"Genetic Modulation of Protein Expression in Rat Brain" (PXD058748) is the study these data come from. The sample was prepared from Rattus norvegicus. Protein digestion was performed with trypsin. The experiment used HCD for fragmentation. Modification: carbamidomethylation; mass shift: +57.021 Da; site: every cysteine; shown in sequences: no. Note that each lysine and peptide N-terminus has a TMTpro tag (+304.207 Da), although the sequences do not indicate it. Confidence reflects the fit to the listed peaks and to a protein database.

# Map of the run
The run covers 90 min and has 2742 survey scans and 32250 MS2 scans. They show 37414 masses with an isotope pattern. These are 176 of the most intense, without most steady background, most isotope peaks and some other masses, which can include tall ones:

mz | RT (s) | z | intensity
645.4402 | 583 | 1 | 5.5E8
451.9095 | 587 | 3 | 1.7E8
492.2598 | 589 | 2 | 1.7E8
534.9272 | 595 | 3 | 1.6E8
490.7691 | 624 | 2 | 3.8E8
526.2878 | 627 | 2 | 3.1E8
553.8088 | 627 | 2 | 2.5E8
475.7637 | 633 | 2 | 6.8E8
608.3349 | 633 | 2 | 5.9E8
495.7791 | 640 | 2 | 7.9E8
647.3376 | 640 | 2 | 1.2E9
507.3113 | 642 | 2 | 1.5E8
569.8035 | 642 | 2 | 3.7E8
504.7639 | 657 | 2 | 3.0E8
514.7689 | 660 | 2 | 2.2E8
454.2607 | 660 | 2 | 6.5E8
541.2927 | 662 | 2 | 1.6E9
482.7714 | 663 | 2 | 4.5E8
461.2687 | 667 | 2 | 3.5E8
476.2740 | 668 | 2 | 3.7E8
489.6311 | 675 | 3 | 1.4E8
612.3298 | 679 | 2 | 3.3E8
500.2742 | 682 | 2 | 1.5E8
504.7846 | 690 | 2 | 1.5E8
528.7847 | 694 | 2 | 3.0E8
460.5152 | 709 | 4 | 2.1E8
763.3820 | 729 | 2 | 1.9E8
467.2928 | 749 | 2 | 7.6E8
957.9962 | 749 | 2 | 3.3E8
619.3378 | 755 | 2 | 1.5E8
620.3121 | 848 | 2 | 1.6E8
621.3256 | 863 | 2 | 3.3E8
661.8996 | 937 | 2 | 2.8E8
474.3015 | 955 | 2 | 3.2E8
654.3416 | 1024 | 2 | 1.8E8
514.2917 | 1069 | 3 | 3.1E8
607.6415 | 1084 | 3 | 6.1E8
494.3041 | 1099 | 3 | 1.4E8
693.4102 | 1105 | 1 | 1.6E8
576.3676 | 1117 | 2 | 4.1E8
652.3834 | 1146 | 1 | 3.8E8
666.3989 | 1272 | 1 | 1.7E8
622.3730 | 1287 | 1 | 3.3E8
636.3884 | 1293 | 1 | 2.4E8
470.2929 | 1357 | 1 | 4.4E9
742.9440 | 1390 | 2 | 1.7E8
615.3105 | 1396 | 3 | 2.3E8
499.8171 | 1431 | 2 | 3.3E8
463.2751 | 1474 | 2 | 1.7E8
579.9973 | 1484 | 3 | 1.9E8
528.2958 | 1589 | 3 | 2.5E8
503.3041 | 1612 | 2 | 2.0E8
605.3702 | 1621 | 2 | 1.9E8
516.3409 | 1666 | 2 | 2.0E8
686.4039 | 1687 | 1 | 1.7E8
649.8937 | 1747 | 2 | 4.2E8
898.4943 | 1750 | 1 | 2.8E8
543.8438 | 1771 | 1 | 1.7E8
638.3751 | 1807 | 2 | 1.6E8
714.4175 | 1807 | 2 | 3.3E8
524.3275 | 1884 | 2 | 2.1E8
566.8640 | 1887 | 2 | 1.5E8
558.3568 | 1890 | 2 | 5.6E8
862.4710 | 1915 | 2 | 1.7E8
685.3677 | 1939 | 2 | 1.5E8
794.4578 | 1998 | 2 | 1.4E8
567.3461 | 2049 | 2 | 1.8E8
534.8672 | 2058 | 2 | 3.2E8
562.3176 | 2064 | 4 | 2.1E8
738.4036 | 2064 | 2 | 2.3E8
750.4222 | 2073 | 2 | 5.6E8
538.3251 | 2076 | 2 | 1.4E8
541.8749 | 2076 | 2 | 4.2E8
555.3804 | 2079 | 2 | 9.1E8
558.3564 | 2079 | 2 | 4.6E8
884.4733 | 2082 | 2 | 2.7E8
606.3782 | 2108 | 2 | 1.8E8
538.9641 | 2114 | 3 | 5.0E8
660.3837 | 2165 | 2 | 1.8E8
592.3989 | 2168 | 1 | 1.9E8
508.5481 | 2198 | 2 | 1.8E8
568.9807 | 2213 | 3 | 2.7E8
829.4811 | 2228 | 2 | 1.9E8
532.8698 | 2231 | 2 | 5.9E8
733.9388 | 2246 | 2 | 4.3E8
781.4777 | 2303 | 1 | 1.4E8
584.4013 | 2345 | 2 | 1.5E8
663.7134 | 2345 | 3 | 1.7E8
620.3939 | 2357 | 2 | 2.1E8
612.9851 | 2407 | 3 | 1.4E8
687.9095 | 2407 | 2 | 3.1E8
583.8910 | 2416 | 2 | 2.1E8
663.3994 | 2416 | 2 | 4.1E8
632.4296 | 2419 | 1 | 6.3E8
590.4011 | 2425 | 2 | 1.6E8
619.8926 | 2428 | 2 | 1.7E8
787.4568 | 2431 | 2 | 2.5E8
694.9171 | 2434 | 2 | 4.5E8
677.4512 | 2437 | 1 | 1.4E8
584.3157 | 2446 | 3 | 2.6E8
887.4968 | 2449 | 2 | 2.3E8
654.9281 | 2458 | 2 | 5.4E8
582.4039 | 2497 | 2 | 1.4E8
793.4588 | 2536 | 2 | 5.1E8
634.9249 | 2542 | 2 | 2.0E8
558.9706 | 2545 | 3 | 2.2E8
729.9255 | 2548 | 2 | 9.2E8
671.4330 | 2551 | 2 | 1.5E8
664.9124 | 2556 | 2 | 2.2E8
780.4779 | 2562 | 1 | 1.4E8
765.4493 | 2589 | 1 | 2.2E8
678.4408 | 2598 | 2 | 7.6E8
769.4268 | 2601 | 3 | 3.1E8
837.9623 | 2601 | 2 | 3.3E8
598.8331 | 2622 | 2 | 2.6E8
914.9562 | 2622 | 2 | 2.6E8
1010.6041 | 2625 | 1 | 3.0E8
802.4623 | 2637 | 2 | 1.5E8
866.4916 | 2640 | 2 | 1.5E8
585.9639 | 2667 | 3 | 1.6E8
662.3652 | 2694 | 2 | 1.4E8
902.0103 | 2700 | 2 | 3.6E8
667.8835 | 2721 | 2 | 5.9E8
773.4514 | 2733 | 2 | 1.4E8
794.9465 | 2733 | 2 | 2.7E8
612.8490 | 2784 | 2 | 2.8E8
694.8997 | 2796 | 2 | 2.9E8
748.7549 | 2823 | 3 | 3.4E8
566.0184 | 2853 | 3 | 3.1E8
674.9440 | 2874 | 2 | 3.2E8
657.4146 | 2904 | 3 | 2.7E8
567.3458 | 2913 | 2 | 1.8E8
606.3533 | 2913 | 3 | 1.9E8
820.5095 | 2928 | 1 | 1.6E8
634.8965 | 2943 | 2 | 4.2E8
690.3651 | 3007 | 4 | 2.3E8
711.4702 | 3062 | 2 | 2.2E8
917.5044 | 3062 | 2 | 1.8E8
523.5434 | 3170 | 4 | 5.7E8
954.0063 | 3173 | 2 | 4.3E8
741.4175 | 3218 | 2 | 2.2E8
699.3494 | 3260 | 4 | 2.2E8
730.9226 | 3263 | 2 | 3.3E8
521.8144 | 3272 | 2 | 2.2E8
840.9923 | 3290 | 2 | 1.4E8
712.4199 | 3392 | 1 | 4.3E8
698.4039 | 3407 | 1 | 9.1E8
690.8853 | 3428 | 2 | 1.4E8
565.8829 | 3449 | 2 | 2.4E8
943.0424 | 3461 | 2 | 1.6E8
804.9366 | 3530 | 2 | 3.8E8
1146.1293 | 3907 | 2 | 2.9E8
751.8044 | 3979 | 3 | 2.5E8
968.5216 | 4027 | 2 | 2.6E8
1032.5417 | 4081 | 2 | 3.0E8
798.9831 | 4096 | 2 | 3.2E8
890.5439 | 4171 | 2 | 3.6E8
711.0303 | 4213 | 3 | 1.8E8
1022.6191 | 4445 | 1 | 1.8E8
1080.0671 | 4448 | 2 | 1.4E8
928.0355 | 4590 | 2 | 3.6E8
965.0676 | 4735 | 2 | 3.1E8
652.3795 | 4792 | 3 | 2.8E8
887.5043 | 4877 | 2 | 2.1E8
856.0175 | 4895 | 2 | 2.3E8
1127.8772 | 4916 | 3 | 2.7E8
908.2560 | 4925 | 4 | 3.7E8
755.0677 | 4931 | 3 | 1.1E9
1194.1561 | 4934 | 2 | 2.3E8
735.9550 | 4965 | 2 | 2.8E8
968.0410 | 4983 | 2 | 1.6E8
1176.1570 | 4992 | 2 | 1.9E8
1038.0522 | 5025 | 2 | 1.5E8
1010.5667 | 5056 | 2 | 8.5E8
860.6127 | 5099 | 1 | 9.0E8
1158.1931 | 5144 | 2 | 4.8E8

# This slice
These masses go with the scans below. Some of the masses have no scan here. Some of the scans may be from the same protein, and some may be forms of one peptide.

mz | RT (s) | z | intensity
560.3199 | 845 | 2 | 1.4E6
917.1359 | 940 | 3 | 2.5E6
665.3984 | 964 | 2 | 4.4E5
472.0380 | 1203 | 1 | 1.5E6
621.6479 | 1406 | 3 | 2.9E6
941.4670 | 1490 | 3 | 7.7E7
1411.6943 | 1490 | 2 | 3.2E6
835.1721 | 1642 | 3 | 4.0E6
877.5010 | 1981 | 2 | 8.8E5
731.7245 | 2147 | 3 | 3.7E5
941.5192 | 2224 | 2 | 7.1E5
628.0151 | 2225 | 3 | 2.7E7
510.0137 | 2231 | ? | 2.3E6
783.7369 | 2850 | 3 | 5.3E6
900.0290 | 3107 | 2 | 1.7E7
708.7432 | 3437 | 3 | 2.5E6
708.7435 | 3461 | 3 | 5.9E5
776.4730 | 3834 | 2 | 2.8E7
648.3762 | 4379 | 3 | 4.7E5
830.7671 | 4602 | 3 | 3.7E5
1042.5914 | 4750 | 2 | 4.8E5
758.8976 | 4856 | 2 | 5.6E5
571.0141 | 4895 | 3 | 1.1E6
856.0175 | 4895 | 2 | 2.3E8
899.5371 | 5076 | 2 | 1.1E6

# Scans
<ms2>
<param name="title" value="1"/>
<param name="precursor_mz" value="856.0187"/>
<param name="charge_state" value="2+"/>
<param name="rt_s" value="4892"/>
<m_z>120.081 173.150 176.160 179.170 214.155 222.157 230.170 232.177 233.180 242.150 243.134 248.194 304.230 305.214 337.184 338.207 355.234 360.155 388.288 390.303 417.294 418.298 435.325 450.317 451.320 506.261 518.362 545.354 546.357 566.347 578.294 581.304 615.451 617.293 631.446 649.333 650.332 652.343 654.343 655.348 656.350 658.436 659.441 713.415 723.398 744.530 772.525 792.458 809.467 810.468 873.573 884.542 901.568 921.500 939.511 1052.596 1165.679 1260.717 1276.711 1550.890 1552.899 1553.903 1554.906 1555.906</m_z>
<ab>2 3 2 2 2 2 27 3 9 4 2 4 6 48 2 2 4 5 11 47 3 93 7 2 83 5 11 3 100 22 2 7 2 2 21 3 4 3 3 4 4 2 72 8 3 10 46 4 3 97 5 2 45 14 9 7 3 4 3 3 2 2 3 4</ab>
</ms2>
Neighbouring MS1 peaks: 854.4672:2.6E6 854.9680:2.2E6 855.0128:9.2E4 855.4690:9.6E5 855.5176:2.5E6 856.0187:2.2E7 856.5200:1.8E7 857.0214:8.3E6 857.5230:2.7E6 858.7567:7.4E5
Leading candidate: LQLLEPFDK
Probability correct: 99%
Other possibilities: none in contention
Marked peaks: F immonium (120.081), QL-CO internal (214.155), QL internal (242.150), LE internal (243.134), whole tag (305.214), QLL internal (355.234), PFD internal (360.155), a1 (390.303), b1 (418.298), y1 (451.320), a2 (518.362), b2 (546.357), y2 (566.347), a3 (631.446), b3 (659.441), y3 (713.415), a4 (744.530), b4 (772.525), y4-H2O (792.458), y4 (810.468), a5 (873.573), b5-NH3 (884.542), b5 (901.568), y5-H2O (921.500), y5 (939.511), y6 (1052.596), y7 (1165.679), b8 (1260.717), y8-NH3 (1276.711)

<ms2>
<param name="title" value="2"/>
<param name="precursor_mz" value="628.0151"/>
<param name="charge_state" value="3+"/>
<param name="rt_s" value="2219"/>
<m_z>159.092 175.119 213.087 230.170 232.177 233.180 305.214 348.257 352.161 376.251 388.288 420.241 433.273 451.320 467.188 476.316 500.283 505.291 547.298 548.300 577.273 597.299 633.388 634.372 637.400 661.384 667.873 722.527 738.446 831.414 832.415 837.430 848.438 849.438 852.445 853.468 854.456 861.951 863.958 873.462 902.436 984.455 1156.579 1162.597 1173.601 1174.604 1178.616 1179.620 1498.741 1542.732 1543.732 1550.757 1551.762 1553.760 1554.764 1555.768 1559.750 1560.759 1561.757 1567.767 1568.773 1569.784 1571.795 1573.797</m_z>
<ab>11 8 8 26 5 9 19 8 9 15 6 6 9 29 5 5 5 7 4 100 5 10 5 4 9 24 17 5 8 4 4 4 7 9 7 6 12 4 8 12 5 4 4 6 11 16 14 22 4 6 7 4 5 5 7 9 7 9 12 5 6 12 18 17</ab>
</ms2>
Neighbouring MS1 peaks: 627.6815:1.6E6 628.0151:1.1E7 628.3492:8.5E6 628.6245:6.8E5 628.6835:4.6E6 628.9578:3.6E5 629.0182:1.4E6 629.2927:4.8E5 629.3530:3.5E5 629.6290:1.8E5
Leading candidate: AGDLPDRDTWK
Probability correct: 99%
Other possibilities: none in contention
Marked peaks: W immonium (159.092), whole tag (305.214), a1 (348.257), b1 (376.251), b2 (433.273), y1 (451.320), y5(2+) (505.291), b3 (548.300), a4 (633.388), y2 (637.400), b4 (661.384), y8(2+) (667.873), y3 (738.446), y4 (853.468), b6 (873.462)

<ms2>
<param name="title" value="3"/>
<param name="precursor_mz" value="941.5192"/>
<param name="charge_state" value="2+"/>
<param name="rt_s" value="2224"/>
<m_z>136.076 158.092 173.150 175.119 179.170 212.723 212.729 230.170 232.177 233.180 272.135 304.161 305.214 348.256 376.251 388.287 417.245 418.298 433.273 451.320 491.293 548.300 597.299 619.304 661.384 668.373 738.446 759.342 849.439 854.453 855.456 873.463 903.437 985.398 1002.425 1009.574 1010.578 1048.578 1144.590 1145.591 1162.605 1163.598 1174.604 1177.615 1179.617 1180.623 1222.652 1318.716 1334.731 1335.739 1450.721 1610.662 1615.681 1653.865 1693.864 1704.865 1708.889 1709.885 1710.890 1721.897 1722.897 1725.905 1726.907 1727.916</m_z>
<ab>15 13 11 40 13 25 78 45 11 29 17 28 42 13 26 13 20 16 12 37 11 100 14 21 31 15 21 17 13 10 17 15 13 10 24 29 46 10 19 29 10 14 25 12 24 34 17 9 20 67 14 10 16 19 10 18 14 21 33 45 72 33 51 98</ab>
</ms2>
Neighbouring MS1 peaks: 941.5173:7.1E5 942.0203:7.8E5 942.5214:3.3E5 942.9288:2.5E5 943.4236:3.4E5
The same neutral mass as scan 2, at another charge and at about the same time. Shared peaks include that scan's b1, b2, b3, b4, b6, y1 and y3.
Leading candidate: AGDLPDRDTWK
Probability correct: 99%
Other possibilities: none in contention
Marked peaks: whole tag (305.214), a1 (348.256), b1 (376.251), b2 (433.273), y1 (451.320), b3 (548.300), b4 (661.384), y3 (738.446), b6-H2O (855.456), b6 (873.463), y5 (1009.574), b8 (1144.590), y8 (1334.731)

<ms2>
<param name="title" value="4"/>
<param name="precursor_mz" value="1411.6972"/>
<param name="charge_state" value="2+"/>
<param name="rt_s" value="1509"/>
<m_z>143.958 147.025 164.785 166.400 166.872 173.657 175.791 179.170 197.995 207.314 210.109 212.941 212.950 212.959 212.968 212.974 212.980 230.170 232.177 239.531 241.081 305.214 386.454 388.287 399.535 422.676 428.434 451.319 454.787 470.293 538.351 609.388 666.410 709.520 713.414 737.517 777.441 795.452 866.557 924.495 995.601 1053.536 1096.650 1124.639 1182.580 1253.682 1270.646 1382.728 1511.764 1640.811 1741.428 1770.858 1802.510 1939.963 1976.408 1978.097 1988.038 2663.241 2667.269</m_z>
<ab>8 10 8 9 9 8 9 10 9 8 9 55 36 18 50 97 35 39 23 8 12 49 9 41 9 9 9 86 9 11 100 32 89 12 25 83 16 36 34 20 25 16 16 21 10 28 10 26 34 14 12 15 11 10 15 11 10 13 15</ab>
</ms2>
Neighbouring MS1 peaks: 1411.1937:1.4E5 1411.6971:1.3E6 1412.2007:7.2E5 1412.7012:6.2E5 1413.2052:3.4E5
Leading candidate: KEEEEEEEEEEEGASK
Probability correct: 99%
Other possibilities: none in contention
Marked peaks: whole tag (305.214), y1 (451.319), y2 (538.351), y3 (609.388), y4 (666.410), a1 (709.520), b1 (737.517), y5-H2O (777.441), y5 (795.452), b2 (866.557), y6 (924.495), b3 (995.601), y7 (1053.536), a4 (1096.650), b4 (1124.639), y8 (1182.580), b5 (1253.682), b6 (1382.728), b7 (1511.764), b8 (1640.811)

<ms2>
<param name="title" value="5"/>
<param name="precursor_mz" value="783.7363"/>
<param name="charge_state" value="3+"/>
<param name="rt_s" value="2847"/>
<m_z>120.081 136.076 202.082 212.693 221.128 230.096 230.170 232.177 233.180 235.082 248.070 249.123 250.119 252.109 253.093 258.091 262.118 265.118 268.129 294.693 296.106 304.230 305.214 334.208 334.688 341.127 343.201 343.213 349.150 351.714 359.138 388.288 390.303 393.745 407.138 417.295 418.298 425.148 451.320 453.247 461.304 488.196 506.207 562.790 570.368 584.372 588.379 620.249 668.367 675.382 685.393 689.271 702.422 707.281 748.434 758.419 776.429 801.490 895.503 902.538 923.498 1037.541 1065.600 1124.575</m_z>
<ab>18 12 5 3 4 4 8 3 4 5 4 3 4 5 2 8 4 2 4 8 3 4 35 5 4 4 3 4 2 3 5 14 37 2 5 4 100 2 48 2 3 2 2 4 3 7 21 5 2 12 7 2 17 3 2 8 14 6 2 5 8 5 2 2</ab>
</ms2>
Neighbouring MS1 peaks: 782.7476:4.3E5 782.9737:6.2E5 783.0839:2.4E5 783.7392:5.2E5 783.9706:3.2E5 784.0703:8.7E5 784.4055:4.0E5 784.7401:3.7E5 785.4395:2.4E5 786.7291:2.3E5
Leading candidate: LPCTFNSCYTVNHK
Probability correct: 99%
Other possibilities: none in contention
Marked peaks: F immonium (120.081), Y immonium (136.076), NS internal (202.082), TF-CO internal (221.128), PC-CO internal (230.096), SC internal (248.070), TF internal (249.123), NH internal (252.109), PC internal (258.091), FN internal (262.118), YT internal (265.118), y2(2+) (294.693), whole tag (305.214), PCT-H2O internal (341.127), y3-NH3(2+) (343.201), FNS internal (349.150), y3(2+) (351.714), PCT internal (359.138), a1 (390.303), CYT-H2O internal (407.138), b1 (418.298), CYT internal (425.148), y1 (451.320), PCTF internal (506.207), y2-H2O (570.368), y2 (588.379), PCTFN internal (620.249), b3 (675.382), y3-NH3 (685.393), y3 (702.422), PCTFNS internal (707.281), a4 (748.434), b4-H2O (758.419), b4 (776.429), y4 (801.490), a5 (895.503), y5 (902.538), b5 (923.498), b6 (1037.541), y6 (1065.600), b7 (1124.575)

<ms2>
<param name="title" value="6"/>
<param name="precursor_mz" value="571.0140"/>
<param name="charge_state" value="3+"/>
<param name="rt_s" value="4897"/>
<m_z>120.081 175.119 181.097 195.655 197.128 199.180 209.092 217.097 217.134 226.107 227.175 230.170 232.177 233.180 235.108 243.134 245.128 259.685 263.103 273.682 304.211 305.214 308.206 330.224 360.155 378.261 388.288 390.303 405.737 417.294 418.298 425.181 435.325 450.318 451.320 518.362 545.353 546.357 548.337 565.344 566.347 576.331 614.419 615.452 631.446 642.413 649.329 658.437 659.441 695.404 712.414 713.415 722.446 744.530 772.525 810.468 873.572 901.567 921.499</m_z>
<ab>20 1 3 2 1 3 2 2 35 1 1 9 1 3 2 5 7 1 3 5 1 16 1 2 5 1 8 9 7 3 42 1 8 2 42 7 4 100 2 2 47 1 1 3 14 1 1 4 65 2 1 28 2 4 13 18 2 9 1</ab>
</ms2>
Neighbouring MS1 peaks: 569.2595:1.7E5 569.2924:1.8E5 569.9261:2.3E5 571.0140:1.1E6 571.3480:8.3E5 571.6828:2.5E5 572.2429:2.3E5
The same neutral mass as scan 1, at another charge and at about the same time. Recurring here: that scan's b2, b3, b4, b5, y1, y2, y3 and y4.
Leading candidate: LQLLEPFDK
Probability correct: 99%
Other possibilities: none in contention
Marked peaks: F immonium (120.081), LL-CO internal (199.180), PF-CO internal (217.134), LL internal (227.175), FD-CO internal (235.108), LE internal (243.134), PF internal (245.128), FD internal (263.103), whole tag (305.214), PFD internal (360.155), a1 (390.303), y4(2+) (405.737), b1 (418.298), y1 (451.320), a2 (518.362), b2 (546.357), y2-H2O (548.337), p-NH3(3+) (565.344), y2 (566.347), a3 (631.446), b3-NH3 (642.413), b3 (659.441), y3-H2O (695.404), y3 (713.415), a4 (744.530), b4 (772.525), y4 (810.468), a5 (873.572), b5 (901.567), y5-H2O (921.499)

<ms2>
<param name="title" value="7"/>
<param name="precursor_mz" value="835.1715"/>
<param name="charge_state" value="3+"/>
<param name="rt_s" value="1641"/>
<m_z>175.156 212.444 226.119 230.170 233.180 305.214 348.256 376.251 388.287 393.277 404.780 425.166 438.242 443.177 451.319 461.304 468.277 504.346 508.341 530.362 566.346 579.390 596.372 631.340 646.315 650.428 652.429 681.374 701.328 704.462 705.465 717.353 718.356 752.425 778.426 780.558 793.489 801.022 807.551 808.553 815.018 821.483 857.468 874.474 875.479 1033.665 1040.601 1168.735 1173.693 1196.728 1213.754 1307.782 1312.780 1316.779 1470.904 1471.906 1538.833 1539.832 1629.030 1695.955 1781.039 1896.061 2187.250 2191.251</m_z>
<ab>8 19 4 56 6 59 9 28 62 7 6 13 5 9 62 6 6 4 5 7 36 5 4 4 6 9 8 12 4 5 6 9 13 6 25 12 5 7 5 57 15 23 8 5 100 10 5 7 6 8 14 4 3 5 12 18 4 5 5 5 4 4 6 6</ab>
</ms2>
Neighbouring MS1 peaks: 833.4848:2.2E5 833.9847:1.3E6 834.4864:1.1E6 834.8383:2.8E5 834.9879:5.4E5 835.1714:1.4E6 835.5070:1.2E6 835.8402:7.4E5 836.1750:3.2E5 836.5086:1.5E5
Leading candidate: AKPQYKPPDDK
Probability correct: 99%
Other possibilities: none in contention
Marked peaks: PQ internal (226.119), whole tag (305.214), a1 (348.256), b1 (376.251), b2(2+) (404.780), PPDD internal (425.166), y5(2+) (438.242), y1 (451.319), KP internal (530.362), y2 (566.346), YK internal (596.372), y3 (681.374), y4 (778.426), a2 (780.558), b2 (808.553), b6(2+) (815.018), KPQY internal (821.483), y5-H2O (857.468), y5 (875.479), b4 (1033.665), a5 (1168.735), b5 (1196.728), y6 (1307.782), b6 (1629.030), y9 (1695.955)

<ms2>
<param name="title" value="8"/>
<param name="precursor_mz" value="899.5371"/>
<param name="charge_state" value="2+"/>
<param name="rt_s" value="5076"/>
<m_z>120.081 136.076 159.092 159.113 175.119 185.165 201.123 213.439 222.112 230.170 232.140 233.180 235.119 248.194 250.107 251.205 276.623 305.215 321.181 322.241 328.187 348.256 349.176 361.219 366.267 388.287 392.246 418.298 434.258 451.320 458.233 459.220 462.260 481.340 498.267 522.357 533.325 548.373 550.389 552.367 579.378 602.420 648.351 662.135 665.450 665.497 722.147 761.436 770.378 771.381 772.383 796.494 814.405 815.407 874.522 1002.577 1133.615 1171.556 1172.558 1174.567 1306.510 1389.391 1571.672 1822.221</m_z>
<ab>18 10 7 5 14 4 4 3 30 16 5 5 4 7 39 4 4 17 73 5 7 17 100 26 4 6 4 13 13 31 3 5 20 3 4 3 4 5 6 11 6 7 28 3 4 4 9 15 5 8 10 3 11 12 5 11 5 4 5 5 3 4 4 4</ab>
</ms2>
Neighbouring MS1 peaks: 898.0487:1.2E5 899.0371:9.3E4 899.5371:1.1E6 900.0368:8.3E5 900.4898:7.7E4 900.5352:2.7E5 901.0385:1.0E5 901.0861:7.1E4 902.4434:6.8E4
Leading candidate: EVDILQMLTK
Probability correct: 99%
Other possibilities: none in contention
Marked peaks: whole tag (305.215), b1 (434.258), y1 (451.320), b2 (533.325), y2 (552.367), b3 (648.351), y3 (665.450), b4 (761.436), y4 (796.494), b5 (874.522), b6 (1002.577), b7 (1133.615)

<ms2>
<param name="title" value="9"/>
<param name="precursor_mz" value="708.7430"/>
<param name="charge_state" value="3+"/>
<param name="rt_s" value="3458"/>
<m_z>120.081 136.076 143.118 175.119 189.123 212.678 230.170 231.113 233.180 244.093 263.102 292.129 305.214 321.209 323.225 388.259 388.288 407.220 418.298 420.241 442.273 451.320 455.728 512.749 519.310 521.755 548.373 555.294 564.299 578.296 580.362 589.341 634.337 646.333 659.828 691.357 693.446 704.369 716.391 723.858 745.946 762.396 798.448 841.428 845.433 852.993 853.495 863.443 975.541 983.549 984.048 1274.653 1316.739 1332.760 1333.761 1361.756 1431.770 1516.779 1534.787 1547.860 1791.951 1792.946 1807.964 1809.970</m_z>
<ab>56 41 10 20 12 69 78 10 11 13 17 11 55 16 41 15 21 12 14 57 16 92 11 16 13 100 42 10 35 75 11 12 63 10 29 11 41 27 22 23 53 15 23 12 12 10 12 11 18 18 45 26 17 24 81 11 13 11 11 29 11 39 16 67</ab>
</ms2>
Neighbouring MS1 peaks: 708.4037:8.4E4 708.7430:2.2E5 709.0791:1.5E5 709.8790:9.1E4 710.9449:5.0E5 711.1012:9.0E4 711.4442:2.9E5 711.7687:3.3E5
Leading candidate: DVDGATLARLDLEK
Probability correct: 99%
Other possibilities: none in contention
Marked peaks: DGA internal (244.093), whole tag (305.214), b1 (420.241), y1 (451.320), b2 (519.310), y2 (580.362), b3 (634.337), b4 (691.357), y3 (693.446), b11(2+) (716.391), y11(2+) (745.946), b5 (762.396), b6-H2O (845.433), y13(2+) (852.993), y13(2+) iso1 (853.495), b6 (863.443), b10 (1316.739), b11 (1431.770)

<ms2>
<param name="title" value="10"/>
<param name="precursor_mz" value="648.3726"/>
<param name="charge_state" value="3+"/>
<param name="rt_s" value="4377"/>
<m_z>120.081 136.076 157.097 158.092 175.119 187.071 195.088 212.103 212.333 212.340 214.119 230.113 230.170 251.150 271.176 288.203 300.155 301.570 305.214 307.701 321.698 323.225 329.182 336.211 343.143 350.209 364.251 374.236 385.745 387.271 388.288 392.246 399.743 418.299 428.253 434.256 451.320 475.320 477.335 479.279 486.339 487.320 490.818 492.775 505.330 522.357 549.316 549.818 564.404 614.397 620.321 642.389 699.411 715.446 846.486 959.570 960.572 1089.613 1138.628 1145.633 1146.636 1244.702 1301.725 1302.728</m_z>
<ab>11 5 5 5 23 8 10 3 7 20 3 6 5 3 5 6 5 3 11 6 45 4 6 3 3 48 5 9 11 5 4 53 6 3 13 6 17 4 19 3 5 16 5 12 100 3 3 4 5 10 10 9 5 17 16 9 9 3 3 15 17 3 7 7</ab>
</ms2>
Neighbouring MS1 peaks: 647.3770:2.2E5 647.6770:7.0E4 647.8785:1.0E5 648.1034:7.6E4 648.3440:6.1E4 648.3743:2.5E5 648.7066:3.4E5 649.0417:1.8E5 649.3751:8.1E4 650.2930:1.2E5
Leading candidate: SIHGVGELMTQVVLR
Probability correct: 99%
Other possibilities: none in contention
Marked peaks: GV internal (157.097), y1-NH3 (158.092), y1 (175.119), GE internal (187.071), HG internal (195.088), TQ-H2O internal (212.103), GVG internal (214.119), TQ internal (230.113), IH internal (251.150), y2-NH3 (271.176), y2 (288.203), GEL internal (300.155), whole tag (305.214), y5(2+) (307.701), b3(2+) (321.698), TQV internal (329.182), b4(2+) (350.209), a1 (364.251), y3 (387.271), b1 (392.246), b5(2+) (399.743), b6(2+) (428.253), a2 (477.335), y4 (486.339), b2-H2O (487.320), b7(2+) (492.775), b2 (505.330), b8(2+) (549.316), b8(2+) iso1 (549.818), y5 (614.397), b3 (642.389), b4 (699.411), y6 (715.446), y7 (846.486), y8 (959.570), y8 iso1 (960.572), y10 (1145.633), y10 iso1 (1146.636), y11 (1244.702), y12 (1301.725), y12 iso1 (1302.728)

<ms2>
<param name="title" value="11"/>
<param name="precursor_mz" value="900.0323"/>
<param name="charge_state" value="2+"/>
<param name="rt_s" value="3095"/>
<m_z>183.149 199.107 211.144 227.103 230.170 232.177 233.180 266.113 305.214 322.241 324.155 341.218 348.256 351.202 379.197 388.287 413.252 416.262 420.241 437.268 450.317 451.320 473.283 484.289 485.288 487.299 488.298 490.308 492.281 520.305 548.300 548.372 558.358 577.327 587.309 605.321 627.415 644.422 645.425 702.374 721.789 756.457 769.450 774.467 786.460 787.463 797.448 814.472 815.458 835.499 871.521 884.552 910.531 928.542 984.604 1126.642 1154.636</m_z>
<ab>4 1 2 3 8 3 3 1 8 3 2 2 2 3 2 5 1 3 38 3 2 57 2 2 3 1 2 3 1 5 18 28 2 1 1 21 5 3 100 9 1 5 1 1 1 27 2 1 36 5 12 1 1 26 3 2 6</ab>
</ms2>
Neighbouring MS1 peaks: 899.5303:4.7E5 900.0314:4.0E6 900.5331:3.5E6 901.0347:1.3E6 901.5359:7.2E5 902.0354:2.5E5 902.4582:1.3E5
Leading candidate: DQGPILPEPPK
Probability correct: 99%
Other possibilities: none in contention
Marked peaks: PI-CO internal (183.149), PE-CO internal (199.107), PI internal (211.144), PE internal (227.103), whole tag (305.214), PEP internal (324.155), b1 (420.241), y1 (451.320), y6-NH3(2+) (484.289), a2 (520.305), b2 (548.300), y2 (548.372), a3 (577.327), b3-H2O (587.309), b3 (605.321), y3-H2O (627.415), y3 (645.425), b4 (702.374), y4-H2O (756.457), y4 (774.467), a5 (787.463), b5-H2O (797.448), b5 (815.458), y5 (871.521), b6-H2O (910.531), b6 (928.542), y6 (984.604), a8 (1126.642), b8 (1154.636)

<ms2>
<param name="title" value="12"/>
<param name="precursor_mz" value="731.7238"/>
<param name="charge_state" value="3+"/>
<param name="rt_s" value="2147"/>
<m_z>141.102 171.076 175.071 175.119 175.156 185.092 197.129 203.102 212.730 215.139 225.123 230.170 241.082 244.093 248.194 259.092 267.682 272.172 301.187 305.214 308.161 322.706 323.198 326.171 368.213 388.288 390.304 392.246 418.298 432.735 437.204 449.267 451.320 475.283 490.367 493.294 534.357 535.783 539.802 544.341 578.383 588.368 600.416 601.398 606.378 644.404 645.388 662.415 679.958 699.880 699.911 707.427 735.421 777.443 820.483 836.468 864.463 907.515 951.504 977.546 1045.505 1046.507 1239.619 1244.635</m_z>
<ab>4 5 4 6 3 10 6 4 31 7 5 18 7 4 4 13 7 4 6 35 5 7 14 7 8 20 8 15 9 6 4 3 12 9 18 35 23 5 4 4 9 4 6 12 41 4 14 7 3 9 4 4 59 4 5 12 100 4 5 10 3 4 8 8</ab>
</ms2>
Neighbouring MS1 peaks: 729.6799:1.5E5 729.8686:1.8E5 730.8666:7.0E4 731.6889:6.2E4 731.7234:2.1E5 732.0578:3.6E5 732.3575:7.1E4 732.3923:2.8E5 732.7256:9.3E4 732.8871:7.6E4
Leading candidate: STIEEITTSSNQKM(+15.99)
Probability correct: 90%
Other possibilities: none in contention
Marked peaks: whole tag (305.214), b1 (392.246), b2-H2O (475.283), b2 (493.294), y2-CH4SO (534.357), a3 (578.383), b3-H2O (588.368), b3 (606.378), y3-CH4SO (662.415), a4 (707.427), b4 (735.421), a5 (836.468), b5 (864.463), b6 (977.546)

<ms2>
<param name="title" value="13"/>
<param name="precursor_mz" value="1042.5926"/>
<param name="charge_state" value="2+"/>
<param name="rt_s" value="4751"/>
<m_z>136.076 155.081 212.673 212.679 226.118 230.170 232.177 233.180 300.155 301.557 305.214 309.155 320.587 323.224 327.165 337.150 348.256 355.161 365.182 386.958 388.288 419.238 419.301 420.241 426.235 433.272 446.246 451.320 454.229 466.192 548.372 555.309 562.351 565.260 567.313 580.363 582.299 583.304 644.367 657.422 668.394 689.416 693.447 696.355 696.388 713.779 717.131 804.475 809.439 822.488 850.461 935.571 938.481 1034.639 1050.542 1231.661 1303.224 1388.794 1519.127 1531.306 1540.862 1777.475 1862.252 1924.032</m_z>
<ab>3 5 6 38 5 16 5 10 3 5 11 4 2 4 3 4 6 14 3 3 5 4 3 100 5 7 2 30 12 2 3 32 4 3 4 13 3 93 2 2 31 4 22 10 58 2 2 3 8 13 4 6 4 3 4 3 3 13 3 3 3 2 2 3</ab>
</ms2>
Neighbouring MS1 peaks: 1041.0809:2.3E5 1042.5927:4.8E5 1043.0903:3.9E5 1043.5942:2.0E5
Leading candidate: DYIPGAEVLELEK
Probability correct: 99%
Other possibilities: none in contention
Marked peaks: Y immonium (136.076), PG internal (155.081), PGA internal (226.118), AEV internal (300.155), whole tag (305.214), PGAE internal (355.161), b1 (420.241), y1 (451.320), PGAEV internal (454.229), a2 (555.309), y2-H2O (562.351), PGAEVL internal (567.313), y2 (580.363), b2 (583.304), a3 (668.394), y3 (693.447), b3 (696.388), y4-H2O (804.475), y4 (822.488), b5 (850.461), y5 (935.571), y6 (1034.639), b7 (1050.542), y10 (1388.794)

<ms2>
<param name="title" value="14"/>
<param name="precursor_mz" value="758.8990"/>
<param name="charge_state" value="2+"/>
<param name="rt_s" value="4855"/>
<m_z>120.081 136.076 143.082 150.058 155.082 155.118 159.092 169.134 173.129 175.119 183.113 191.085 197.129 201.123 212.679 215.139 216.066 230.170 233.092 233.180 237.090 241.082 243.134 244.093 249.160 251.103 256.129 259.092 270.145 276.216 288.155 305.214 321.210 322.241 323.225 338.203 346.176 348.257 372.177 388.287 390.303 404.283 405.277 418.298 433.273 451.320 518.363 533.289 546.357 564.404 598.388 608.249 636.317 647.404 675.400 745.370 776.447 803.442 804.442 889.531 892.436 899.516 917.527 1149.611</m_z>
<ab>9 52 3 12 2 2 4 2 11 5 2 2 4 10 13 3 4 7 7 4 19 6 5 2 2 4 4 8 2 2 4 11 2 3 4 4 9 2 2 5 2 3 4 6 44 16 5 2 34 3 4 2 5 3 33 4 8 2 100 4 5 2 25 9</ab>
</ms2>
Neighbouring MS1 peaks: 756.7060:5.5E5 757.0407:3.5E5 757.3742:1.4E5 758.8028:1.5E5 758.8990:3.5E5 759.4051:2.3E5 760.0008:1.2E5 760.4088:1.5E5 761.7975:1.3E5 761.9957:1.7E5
Leading candidate: QIEELYSISM
Probability correct: 99%
Other possibilities: none in contention
Marked peaks: Y immonium (136.076), y1 (150.058), SI-CO internal (173.129), SI-H2O internal (183.113), SI internal (201.123), IE-CO internal (215.139), YS-H2O internal (233.092), y2 (237.090), EE-H2O internal (241.082), IE internal (243.134), YS internal (251.103), EE internal (259.092), SIS-H2O internal (270.145), SIS internal (288.155), whole tag (305.214), IEE internal (372.177), a1 (405.277), b1 (433.273), a2 (518.363), b2 (546.357), a3 (647.404), b3 (675.400), a4 (776.447), b4 (804.442), a5 (889.531), b5-H2O (899.516), b5 (917.527), b7-H2O (1149.611)

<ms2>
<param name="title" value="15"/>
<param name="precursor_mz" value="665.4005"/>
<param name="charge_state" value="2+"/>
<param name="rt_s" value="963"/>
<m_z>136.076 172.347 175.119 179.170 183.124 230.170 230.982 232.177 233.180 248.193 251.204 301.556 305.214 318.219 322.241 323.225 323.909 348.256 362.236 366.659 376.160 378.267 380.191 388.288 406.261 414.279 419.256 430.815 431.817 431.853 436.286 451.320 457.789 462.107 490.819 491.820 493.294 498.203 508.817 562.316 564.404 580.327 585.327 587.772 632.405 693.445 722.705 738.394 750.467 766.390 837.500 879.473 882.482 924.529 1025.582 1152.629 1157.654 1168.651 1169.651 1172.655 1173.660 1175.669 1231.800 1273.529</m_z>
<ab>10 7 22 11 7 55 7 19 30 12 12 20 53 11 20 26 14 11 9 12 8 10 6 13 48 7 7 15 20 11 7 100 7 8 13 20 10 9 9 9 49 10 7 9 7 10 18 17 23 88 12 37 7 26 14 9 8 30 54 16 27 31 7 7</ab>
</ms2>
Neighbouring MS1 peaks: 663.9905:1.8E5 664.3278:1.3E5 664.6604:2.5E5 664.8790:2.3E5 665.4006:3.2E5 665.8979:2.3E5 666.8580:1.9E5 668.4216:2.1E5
Leading candidate: TSSGEIK
Probability correct: 90%
Other possibilities: none in contention
Marked peaks: whole tag (305.214), a1 (378.267), b1 (406.261), y5(2+) (419.256), y1 (451.320), b2 (493.294), b3-H2O (562.316), y2 (564.404), b3 (580.327), y3 (693.445), a5 (738.394), y4 (750.467), b5 (766.390), y5 (837.500), b6 (879.473), y6 (924.529)

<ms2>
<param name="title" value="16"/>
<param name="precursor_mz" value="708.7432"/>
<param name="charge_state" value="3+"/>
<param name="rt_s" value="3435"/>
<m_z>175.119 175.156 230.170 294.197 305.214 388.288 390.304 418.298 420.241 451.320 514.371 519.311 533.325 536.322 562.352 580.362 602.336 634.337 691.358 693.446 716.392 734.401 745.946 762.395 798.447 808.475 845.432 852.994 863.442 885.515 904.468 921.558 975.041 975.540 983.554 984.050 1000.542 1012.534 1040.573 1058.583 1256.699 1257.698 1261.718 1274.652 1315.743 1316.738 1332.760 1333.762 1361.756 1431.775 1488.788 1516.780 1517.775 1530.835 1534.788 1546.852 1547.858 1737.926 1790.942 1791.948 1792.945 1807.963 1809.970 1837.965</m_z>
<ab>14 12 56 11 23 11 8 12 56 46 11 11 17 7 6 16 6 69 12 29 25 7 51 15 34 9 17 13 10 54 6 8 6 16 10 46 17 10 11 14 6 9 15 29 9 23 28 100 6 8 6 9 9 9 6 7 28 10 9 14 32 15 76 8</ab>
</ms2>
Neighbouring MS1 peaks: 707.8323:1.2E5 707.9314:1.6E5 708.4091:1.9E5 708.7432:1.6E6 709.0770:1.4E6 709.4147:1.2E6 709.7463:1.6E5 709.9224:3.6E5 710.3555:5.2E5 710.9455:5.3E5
The same precursor as scan 9 and at about the same time. The peaks in common include scan 9's b10, b11, b11(2+), y1, y2, y3, y11(2+) and y13(2+).
Leading candidate: DVDGATLARLDLEK
Probability correct: 99%
Other possibilities: none in contention
Marked peaks: whole tag (305.214), b1 (420.241), y1 (451.320), b2 (519.311), y2-H2O (562.352), y2 (580.362), b9(2+) (602.336), b3 (634.337), b4 (691.358), y3 (693.446), b11(2+) (716.392), a5 (734.401), y11(2+) (745.946), b5 (762.395), y4 (808.475), b6-H2O (845.432), y13(2+) (852.994), b6 (863.442), y5 (921.558), b10 (1316.738), b11 (1431.775)

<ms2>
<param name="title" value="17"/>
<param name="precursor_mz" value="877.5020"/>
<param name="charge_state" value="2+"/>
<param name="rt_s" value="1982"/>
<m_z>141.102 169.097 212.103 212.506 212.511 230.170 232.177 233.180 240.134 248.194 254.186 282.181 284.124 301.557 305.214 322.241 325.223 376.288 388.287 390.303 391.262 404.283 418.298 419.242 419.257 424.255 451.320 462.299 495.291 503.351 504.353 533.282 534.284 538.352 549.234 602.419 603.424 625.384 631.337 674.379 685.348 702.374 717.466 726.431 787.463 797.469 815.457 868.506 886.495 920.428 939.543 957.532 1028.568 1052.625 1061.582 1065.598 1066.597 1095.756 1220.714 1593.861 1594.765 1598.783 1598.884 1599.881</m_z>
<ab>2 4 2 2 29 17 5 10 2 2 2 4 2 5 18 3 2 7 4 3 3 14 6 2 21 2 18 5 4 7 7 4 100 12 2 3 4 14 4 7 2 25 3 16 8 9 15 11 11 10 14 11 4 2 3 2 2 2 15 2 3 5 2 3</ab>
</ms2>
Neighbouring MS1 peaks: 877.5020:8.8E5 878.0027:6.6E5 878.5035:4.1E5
Leading candidate: NDPAIAAATSSK
Probability correct: 99%
Other possibilities: none in contention
Marked peaks: PA-CO internal (141.102), PA internal (169.097), PAI internal (282.181), DPA internal (284.124), whole tag (305.214), a1 (391.262), b1 (419.257), PAIAA internal (424.255), y1 (451.320), PAIAAA internal (495.291), b2 (534.284), y2 (538.352), y3 (625.384), b3 (631.337), a4 (674.379), b4-NH3 (685.348), b4 (702.374), y4 (726.431), a5 (787.463), y5 (797.469), b5 (815.457), y6 (868.506), b6 (886.495), y7 (939.543), b7 (957.532), b8 (1028.568), y8 (1052.625), y10 (1220.714)

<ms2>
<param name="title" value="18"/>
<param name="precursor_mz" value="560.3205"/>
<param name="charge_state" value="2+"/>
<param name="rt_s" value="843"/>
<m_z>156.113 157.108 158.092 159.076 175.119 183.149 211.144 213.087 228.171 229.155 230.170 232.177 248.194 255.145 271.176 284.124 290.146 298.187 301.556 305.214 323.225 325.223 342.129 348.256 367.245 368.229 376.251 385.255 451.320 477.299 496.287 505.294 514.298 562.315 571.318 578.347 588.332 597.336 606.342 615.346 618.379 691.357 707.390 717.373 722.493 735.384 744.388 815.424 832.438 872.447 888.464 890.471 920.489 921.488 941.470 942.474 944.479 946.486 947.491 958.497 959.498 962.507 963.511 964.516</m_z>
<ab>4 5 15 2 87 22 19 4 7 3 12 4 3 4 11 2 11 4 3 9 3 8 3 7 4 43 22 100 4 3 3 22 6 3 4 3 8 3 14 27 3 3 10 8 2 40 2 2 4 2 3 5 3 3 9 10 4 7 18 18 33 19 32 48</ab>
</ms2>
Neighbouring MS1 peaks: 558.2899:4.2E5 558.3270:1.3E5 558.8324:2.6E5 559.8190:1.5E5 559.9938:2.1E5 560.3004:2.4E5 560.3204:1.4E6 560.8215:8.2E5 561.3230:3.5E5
Leading candidate: AETEPLR
Probability correct: 99%
Other possibilities: none in contention
Marked peaks: y1-H2O (157.108), y1-NH3 (158.092), y1 (175.119), PL-CO internal (183.149), PL internal (211.144), y2-NH3 (271.176), whole tag (305.214), a1 (348.256), y3-H2O (367.245), y3-NH3 (368.229), b1 (376.251), y3 (385.255), a2 (477.299), y4-H2O (496.287), b2 (505.294), y4 (514.298), a3 (578.347), b3-H2O (588.332), y5-H2O (597.336), b3 (606.342), y5 (615.346), a4 (707.390), b4-H2O (717.373), b4 (735.384), y6 (744.388), b5 (832.438)

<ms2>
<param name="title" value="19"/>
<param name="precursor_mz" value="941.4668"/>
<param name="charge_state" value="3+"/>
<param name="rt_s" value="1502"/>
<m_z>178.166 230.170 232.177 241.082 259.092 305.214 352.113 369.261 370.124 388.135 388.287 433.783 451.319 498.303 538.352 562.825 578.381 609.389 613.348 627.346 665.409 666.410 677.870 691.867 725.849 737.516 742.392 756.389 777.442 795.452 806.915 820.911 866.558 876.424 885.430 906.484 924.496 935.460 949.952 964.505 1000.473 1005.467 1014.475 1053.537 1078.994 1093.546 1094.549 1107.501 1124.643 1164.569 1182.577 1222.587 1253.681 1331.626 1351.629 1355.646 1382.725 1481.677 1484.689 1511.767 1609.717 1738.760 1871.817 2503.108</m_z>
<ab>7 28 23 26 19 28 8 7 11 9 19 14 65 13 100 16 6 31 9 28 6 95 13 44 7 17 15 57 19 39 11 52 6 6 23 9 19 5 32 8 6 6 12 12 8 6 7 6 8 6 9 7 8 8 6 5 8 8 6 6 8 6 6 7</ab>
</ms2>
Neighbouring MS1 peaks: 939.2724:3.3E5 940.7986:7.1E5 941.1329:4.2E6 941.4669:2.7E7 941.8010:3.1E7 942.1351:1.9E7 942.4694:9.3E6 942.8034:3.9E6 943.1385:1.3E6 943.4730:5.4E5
The same neutral mass as scan 4, in a different charge state and at about the same time. The peaks in common include that scan's y1, y2, y3, y4, y5, y6, y7 and y8.
Leading candidate: KEEEEEEEEEEEGASK
Probability correct: 99%
Other possibilities: none in contention
Marked peaks: EE-H2O internal (241.082), EE internal (259.092), whole tag (305.214), b1(2+) (369.261), EEE-H2O internal (370.124), EEE internal (388.135), b2(2+) (433.783), y1 (451.319), b3(2+) (498.303), y2 (538.352), b4(2+) (562.825), y3 (609.389), b5(2+) (627.346), y4 (666.410), b6(2+) (691.867), b1 (737.516), b7(2+) (756.389), y5-H2O (777.442), y5 (795.452), b8(2+) (820.911), b2 (866.558), b9-H2O(2+) (876.424), b9(2+) (885.430), y6-H2O (906.484), y6 (924.496), p-H2O(3+) (935.460), b10(2+) (949.952), b11-H2O(2+) (1005.467), b11(2+) (1014.475), y7 (1053.537), b12(2+) (1078.994), b13(2+) (1107.501), b4 (1124.643), y8-H2O (1164.569), y8 (1182.577), b5 (1253.681), b6 (1382.725), b7 (1511.767)

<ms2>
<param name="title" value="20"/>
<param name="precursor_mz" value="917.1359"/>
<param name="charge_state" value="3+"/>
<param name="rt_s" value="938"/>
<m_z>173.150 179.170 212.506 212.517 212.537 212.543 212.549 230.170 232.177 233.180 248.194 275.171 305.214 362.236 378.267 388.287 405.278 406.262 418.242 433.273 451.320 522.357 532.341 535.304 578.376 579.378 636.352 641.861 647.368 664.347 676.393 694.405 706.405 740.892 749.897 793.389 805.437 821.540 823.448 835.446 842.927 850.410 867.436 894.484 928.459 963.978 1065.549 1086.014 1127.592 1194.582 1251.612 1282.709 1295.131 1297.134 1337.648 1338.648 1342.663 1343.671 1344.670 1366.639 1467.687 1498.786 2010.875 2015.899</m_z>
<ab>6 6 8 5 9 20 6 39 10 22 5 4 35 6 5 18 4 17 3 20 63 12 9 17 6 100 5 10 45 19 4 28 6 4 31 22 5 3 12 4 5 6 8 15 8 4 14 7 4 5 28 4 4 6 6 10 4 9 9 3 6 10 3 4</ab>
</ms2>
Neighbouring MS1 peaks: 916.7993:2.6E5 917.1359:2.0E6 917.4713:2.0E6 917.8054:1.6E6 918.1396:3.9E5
Leading candidate: TEEEGKTDGEGNAEDGAK
Probability correct: 99%
Other possibilities: none in contention
Marked peaks: whole tag (305.214), a1 (378.267), b1 (406.262), y1 (451.320), y2 (522.357), b2 (535.304), y3 (579.378), a3 (636.352), b6(2+) (641.861), b3 (664.347), y4-H2O (676.393), y4 (694.405), GKTD internal (706.405), b8-H2O(2+) (740.892), b8(2+) (749.897), b4 (793.389), y5-H2O (805.437), y5 (823.448), b10(2+) (842.927), b5 (850.410), y6 (894.484), b12(2+) (928.459), b13(2+) (963.978), y8 (1065.549), b15(2+) (1086.014), y9 (1194.582), y10 (1251.612), b6 (1282.709), y11 (1366.639), y12 (1467.687), b8 (1498.786)

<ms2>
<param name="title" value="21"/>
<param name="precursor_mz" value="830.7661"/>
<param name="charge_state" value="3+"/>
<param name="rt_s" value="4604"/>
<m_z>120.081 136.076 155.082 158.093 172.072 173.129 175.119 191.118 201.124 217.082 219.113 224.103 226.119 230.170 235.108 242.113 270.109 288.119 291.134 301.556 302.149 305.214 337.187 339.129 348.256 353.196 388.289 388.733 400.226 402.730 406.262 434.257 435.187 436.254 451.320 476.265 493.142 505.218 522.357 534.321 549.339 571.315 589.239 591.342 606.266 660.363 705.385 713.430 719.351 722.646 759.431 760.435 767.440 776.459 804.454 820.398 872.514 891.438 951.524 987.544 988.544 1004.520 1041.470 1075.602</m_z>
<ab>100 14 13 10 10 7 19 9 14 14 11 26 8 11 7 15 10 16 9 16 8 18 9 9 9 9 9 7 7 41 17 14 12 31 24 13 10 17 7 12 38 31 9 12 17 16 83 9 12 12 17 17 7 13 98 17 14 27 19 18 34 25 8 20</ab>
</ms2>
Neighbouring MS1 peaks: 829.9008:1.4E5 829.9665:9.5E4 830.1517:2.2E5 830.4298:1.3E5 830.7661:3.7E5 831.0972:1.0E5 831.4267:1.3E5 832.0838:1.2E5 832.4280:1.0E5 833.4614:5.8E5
Leading candidate: TQGNVFATDAILATLM(+15.99)SCTR
Probability correct: 90%
Other possibilities: none in contention
Marked peaks: F immonium (120.081), y1-NH3 (158.093), y1 (175.119), ATD-H2O internal (270.109), ATD internal (288.119), whole tag (305.214), b1 (406.262), FATD internal (435.187), y4-H2O (505.218), b2 (534.321), b3 (591.342), y5-CH4SO (606.266), b4 (705.385), y6-CH4SO (719.351), a5 (776.459), b5 (804.454), y7-CH4SO (820.398), y8-CH4SO (891.438), b6 (951.524), y9-CH4SO (1004.520)

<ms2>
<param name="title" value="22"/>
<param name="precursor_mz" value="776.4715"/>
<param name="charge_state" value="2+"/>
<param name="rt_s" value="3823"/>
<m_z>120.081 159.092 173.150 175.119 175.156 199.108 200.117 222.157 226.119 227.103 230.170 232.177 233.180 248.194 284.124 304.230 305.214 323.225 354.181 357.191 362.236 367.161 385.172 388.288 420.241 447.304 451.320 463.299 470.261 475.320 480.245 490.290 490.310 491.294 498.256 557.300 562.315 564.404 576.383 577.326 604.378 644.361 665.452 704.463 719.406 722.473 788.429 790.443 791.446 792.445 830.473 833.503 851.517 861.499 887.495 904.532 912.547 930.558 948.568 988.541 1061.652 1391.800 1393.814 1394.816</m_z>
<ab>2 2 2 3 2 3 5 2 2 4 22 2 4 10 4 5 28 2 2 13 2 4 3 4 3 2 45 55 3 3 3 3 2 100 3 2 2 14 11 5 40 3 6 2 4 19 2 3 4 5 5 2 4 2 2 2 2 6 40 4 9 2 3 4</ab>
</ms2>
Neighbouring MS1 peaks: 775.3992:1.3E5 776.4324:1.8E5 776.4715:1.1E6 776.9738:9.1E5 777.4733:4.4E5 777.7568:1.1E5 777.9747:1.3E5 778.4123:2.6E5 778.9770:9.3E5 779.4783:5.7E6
Leading candidate: WLPEGTLK
Probability correct: 99%
Other possibilities: none in contention
Marked peaks: W immonium (159.092), PE-CO internal (199.108), PE internal (227.103), PEG internal (284.124), whole tag (305.214), PEGT internal (385.172), y1 (451.320), a1 (463.299), b1 (491.294), PEGTL internal (498.256), y2 (564.404), a2 (576.383), b2 (604.378), y3 (665.452), y4-H2O (704.463), y4 (722.473), b4 (830.473), y5-H2O (833.503), y5 (851.517), b5 (887.495), y6-H2O (930.558), y6 (948.568), b6 (988.541), y7 (1061.652)

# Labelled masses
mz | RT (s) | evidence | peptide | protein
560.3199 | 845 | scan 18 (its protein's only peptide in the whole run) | AETEPLR | Erich5 (rests on one peptide)
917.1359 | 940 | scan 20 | TEEEGKTDGEGNAEDGAK | Scn2b
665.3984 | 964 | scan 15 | TSSGEIK | Zfp532
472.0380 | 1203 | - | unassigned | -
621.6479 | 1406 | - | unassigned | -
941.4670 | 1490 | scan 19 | KEEEEEEEEEEEGASK | a variant or close relative of Ina
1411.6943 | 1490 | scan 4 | KEEEEEEEEEEEGASK | a variant or close relative of Ina
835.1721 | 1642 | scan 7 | AKPQYKPPDDK | Map6
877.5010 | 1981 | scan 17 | NDPAIAAATSSK | Zfp532
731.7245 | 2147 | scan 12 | STIEEITTSSNQKM(+15.99) | a variant or close relative of Ina
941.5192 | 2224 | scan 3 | AGDLPDRDTWK | Slc6a1
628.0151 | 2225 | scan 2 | AGDLPDRDTWK | Slc6a1
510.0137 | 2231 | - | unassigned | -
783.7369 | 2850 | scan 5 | LPCTFNSCYTVNHK | Scn2b
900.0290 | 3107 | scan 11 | DQGPILPEPPK | Map6
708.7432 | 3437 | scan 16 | DVDGATLARLDLEK | Ina
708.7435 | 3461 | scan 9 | DVDGATLARLDLEK | Ina
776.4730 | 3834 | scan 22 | WLPEGTLK | Acsl6
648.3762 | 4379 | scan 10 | SIHGVGELMTQVVLR | Itpr1
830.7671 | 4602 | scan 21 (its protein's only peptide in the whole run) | TQGNVFATDAILATLM(+15.99)SCTR | Eif3d (rests on one peptide)
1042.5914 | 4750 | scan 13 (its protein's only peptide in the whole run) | DYIPGAEVLELEK | Sdad1 (rests on one peptide)
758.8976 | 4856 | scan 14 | QIEELYSISM | Acsl6
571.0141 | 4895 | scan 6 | LQLLEPFDK | Aco2
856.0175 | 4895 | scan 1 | LQLLEPFDK | Aco2
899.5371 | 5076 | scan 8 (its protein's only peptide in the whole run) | EVDILQMLTK | Dcp1b (rests on one peptide)

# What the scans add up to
- Scans 4, 9, 12, 16 and 19: 3 peptides of Alpha-internexin (Ina, P23565) or of its close relatives.
- Scans 5 and 20: 2 peptides of Sodium channel regulatory subunit beta-2 (Scn2b, P54900). These scans cover residues 48-61 and 198-215 of its 215 residues.
- Scans 7 and 11: 2 peptides of Microtubule-associated protein 6 (Map6, Q63560). These scans cover residues 494-504 and 864-874 of its 952 residues.
- Scans 14 and 22: 2 peptides of Long-chain-fatty-acid--CoA ligase 6 (Acsl6, P33124). These scans cover residues 544-551 and 688-697 of its 697 residues.
- Scans 15 and 17: 2 peptides of Zinc finger protein 532 (Zfp532, A0A0G2JZQ5). These scans cover residues 302-313 and 421-427 of its 1353 residues.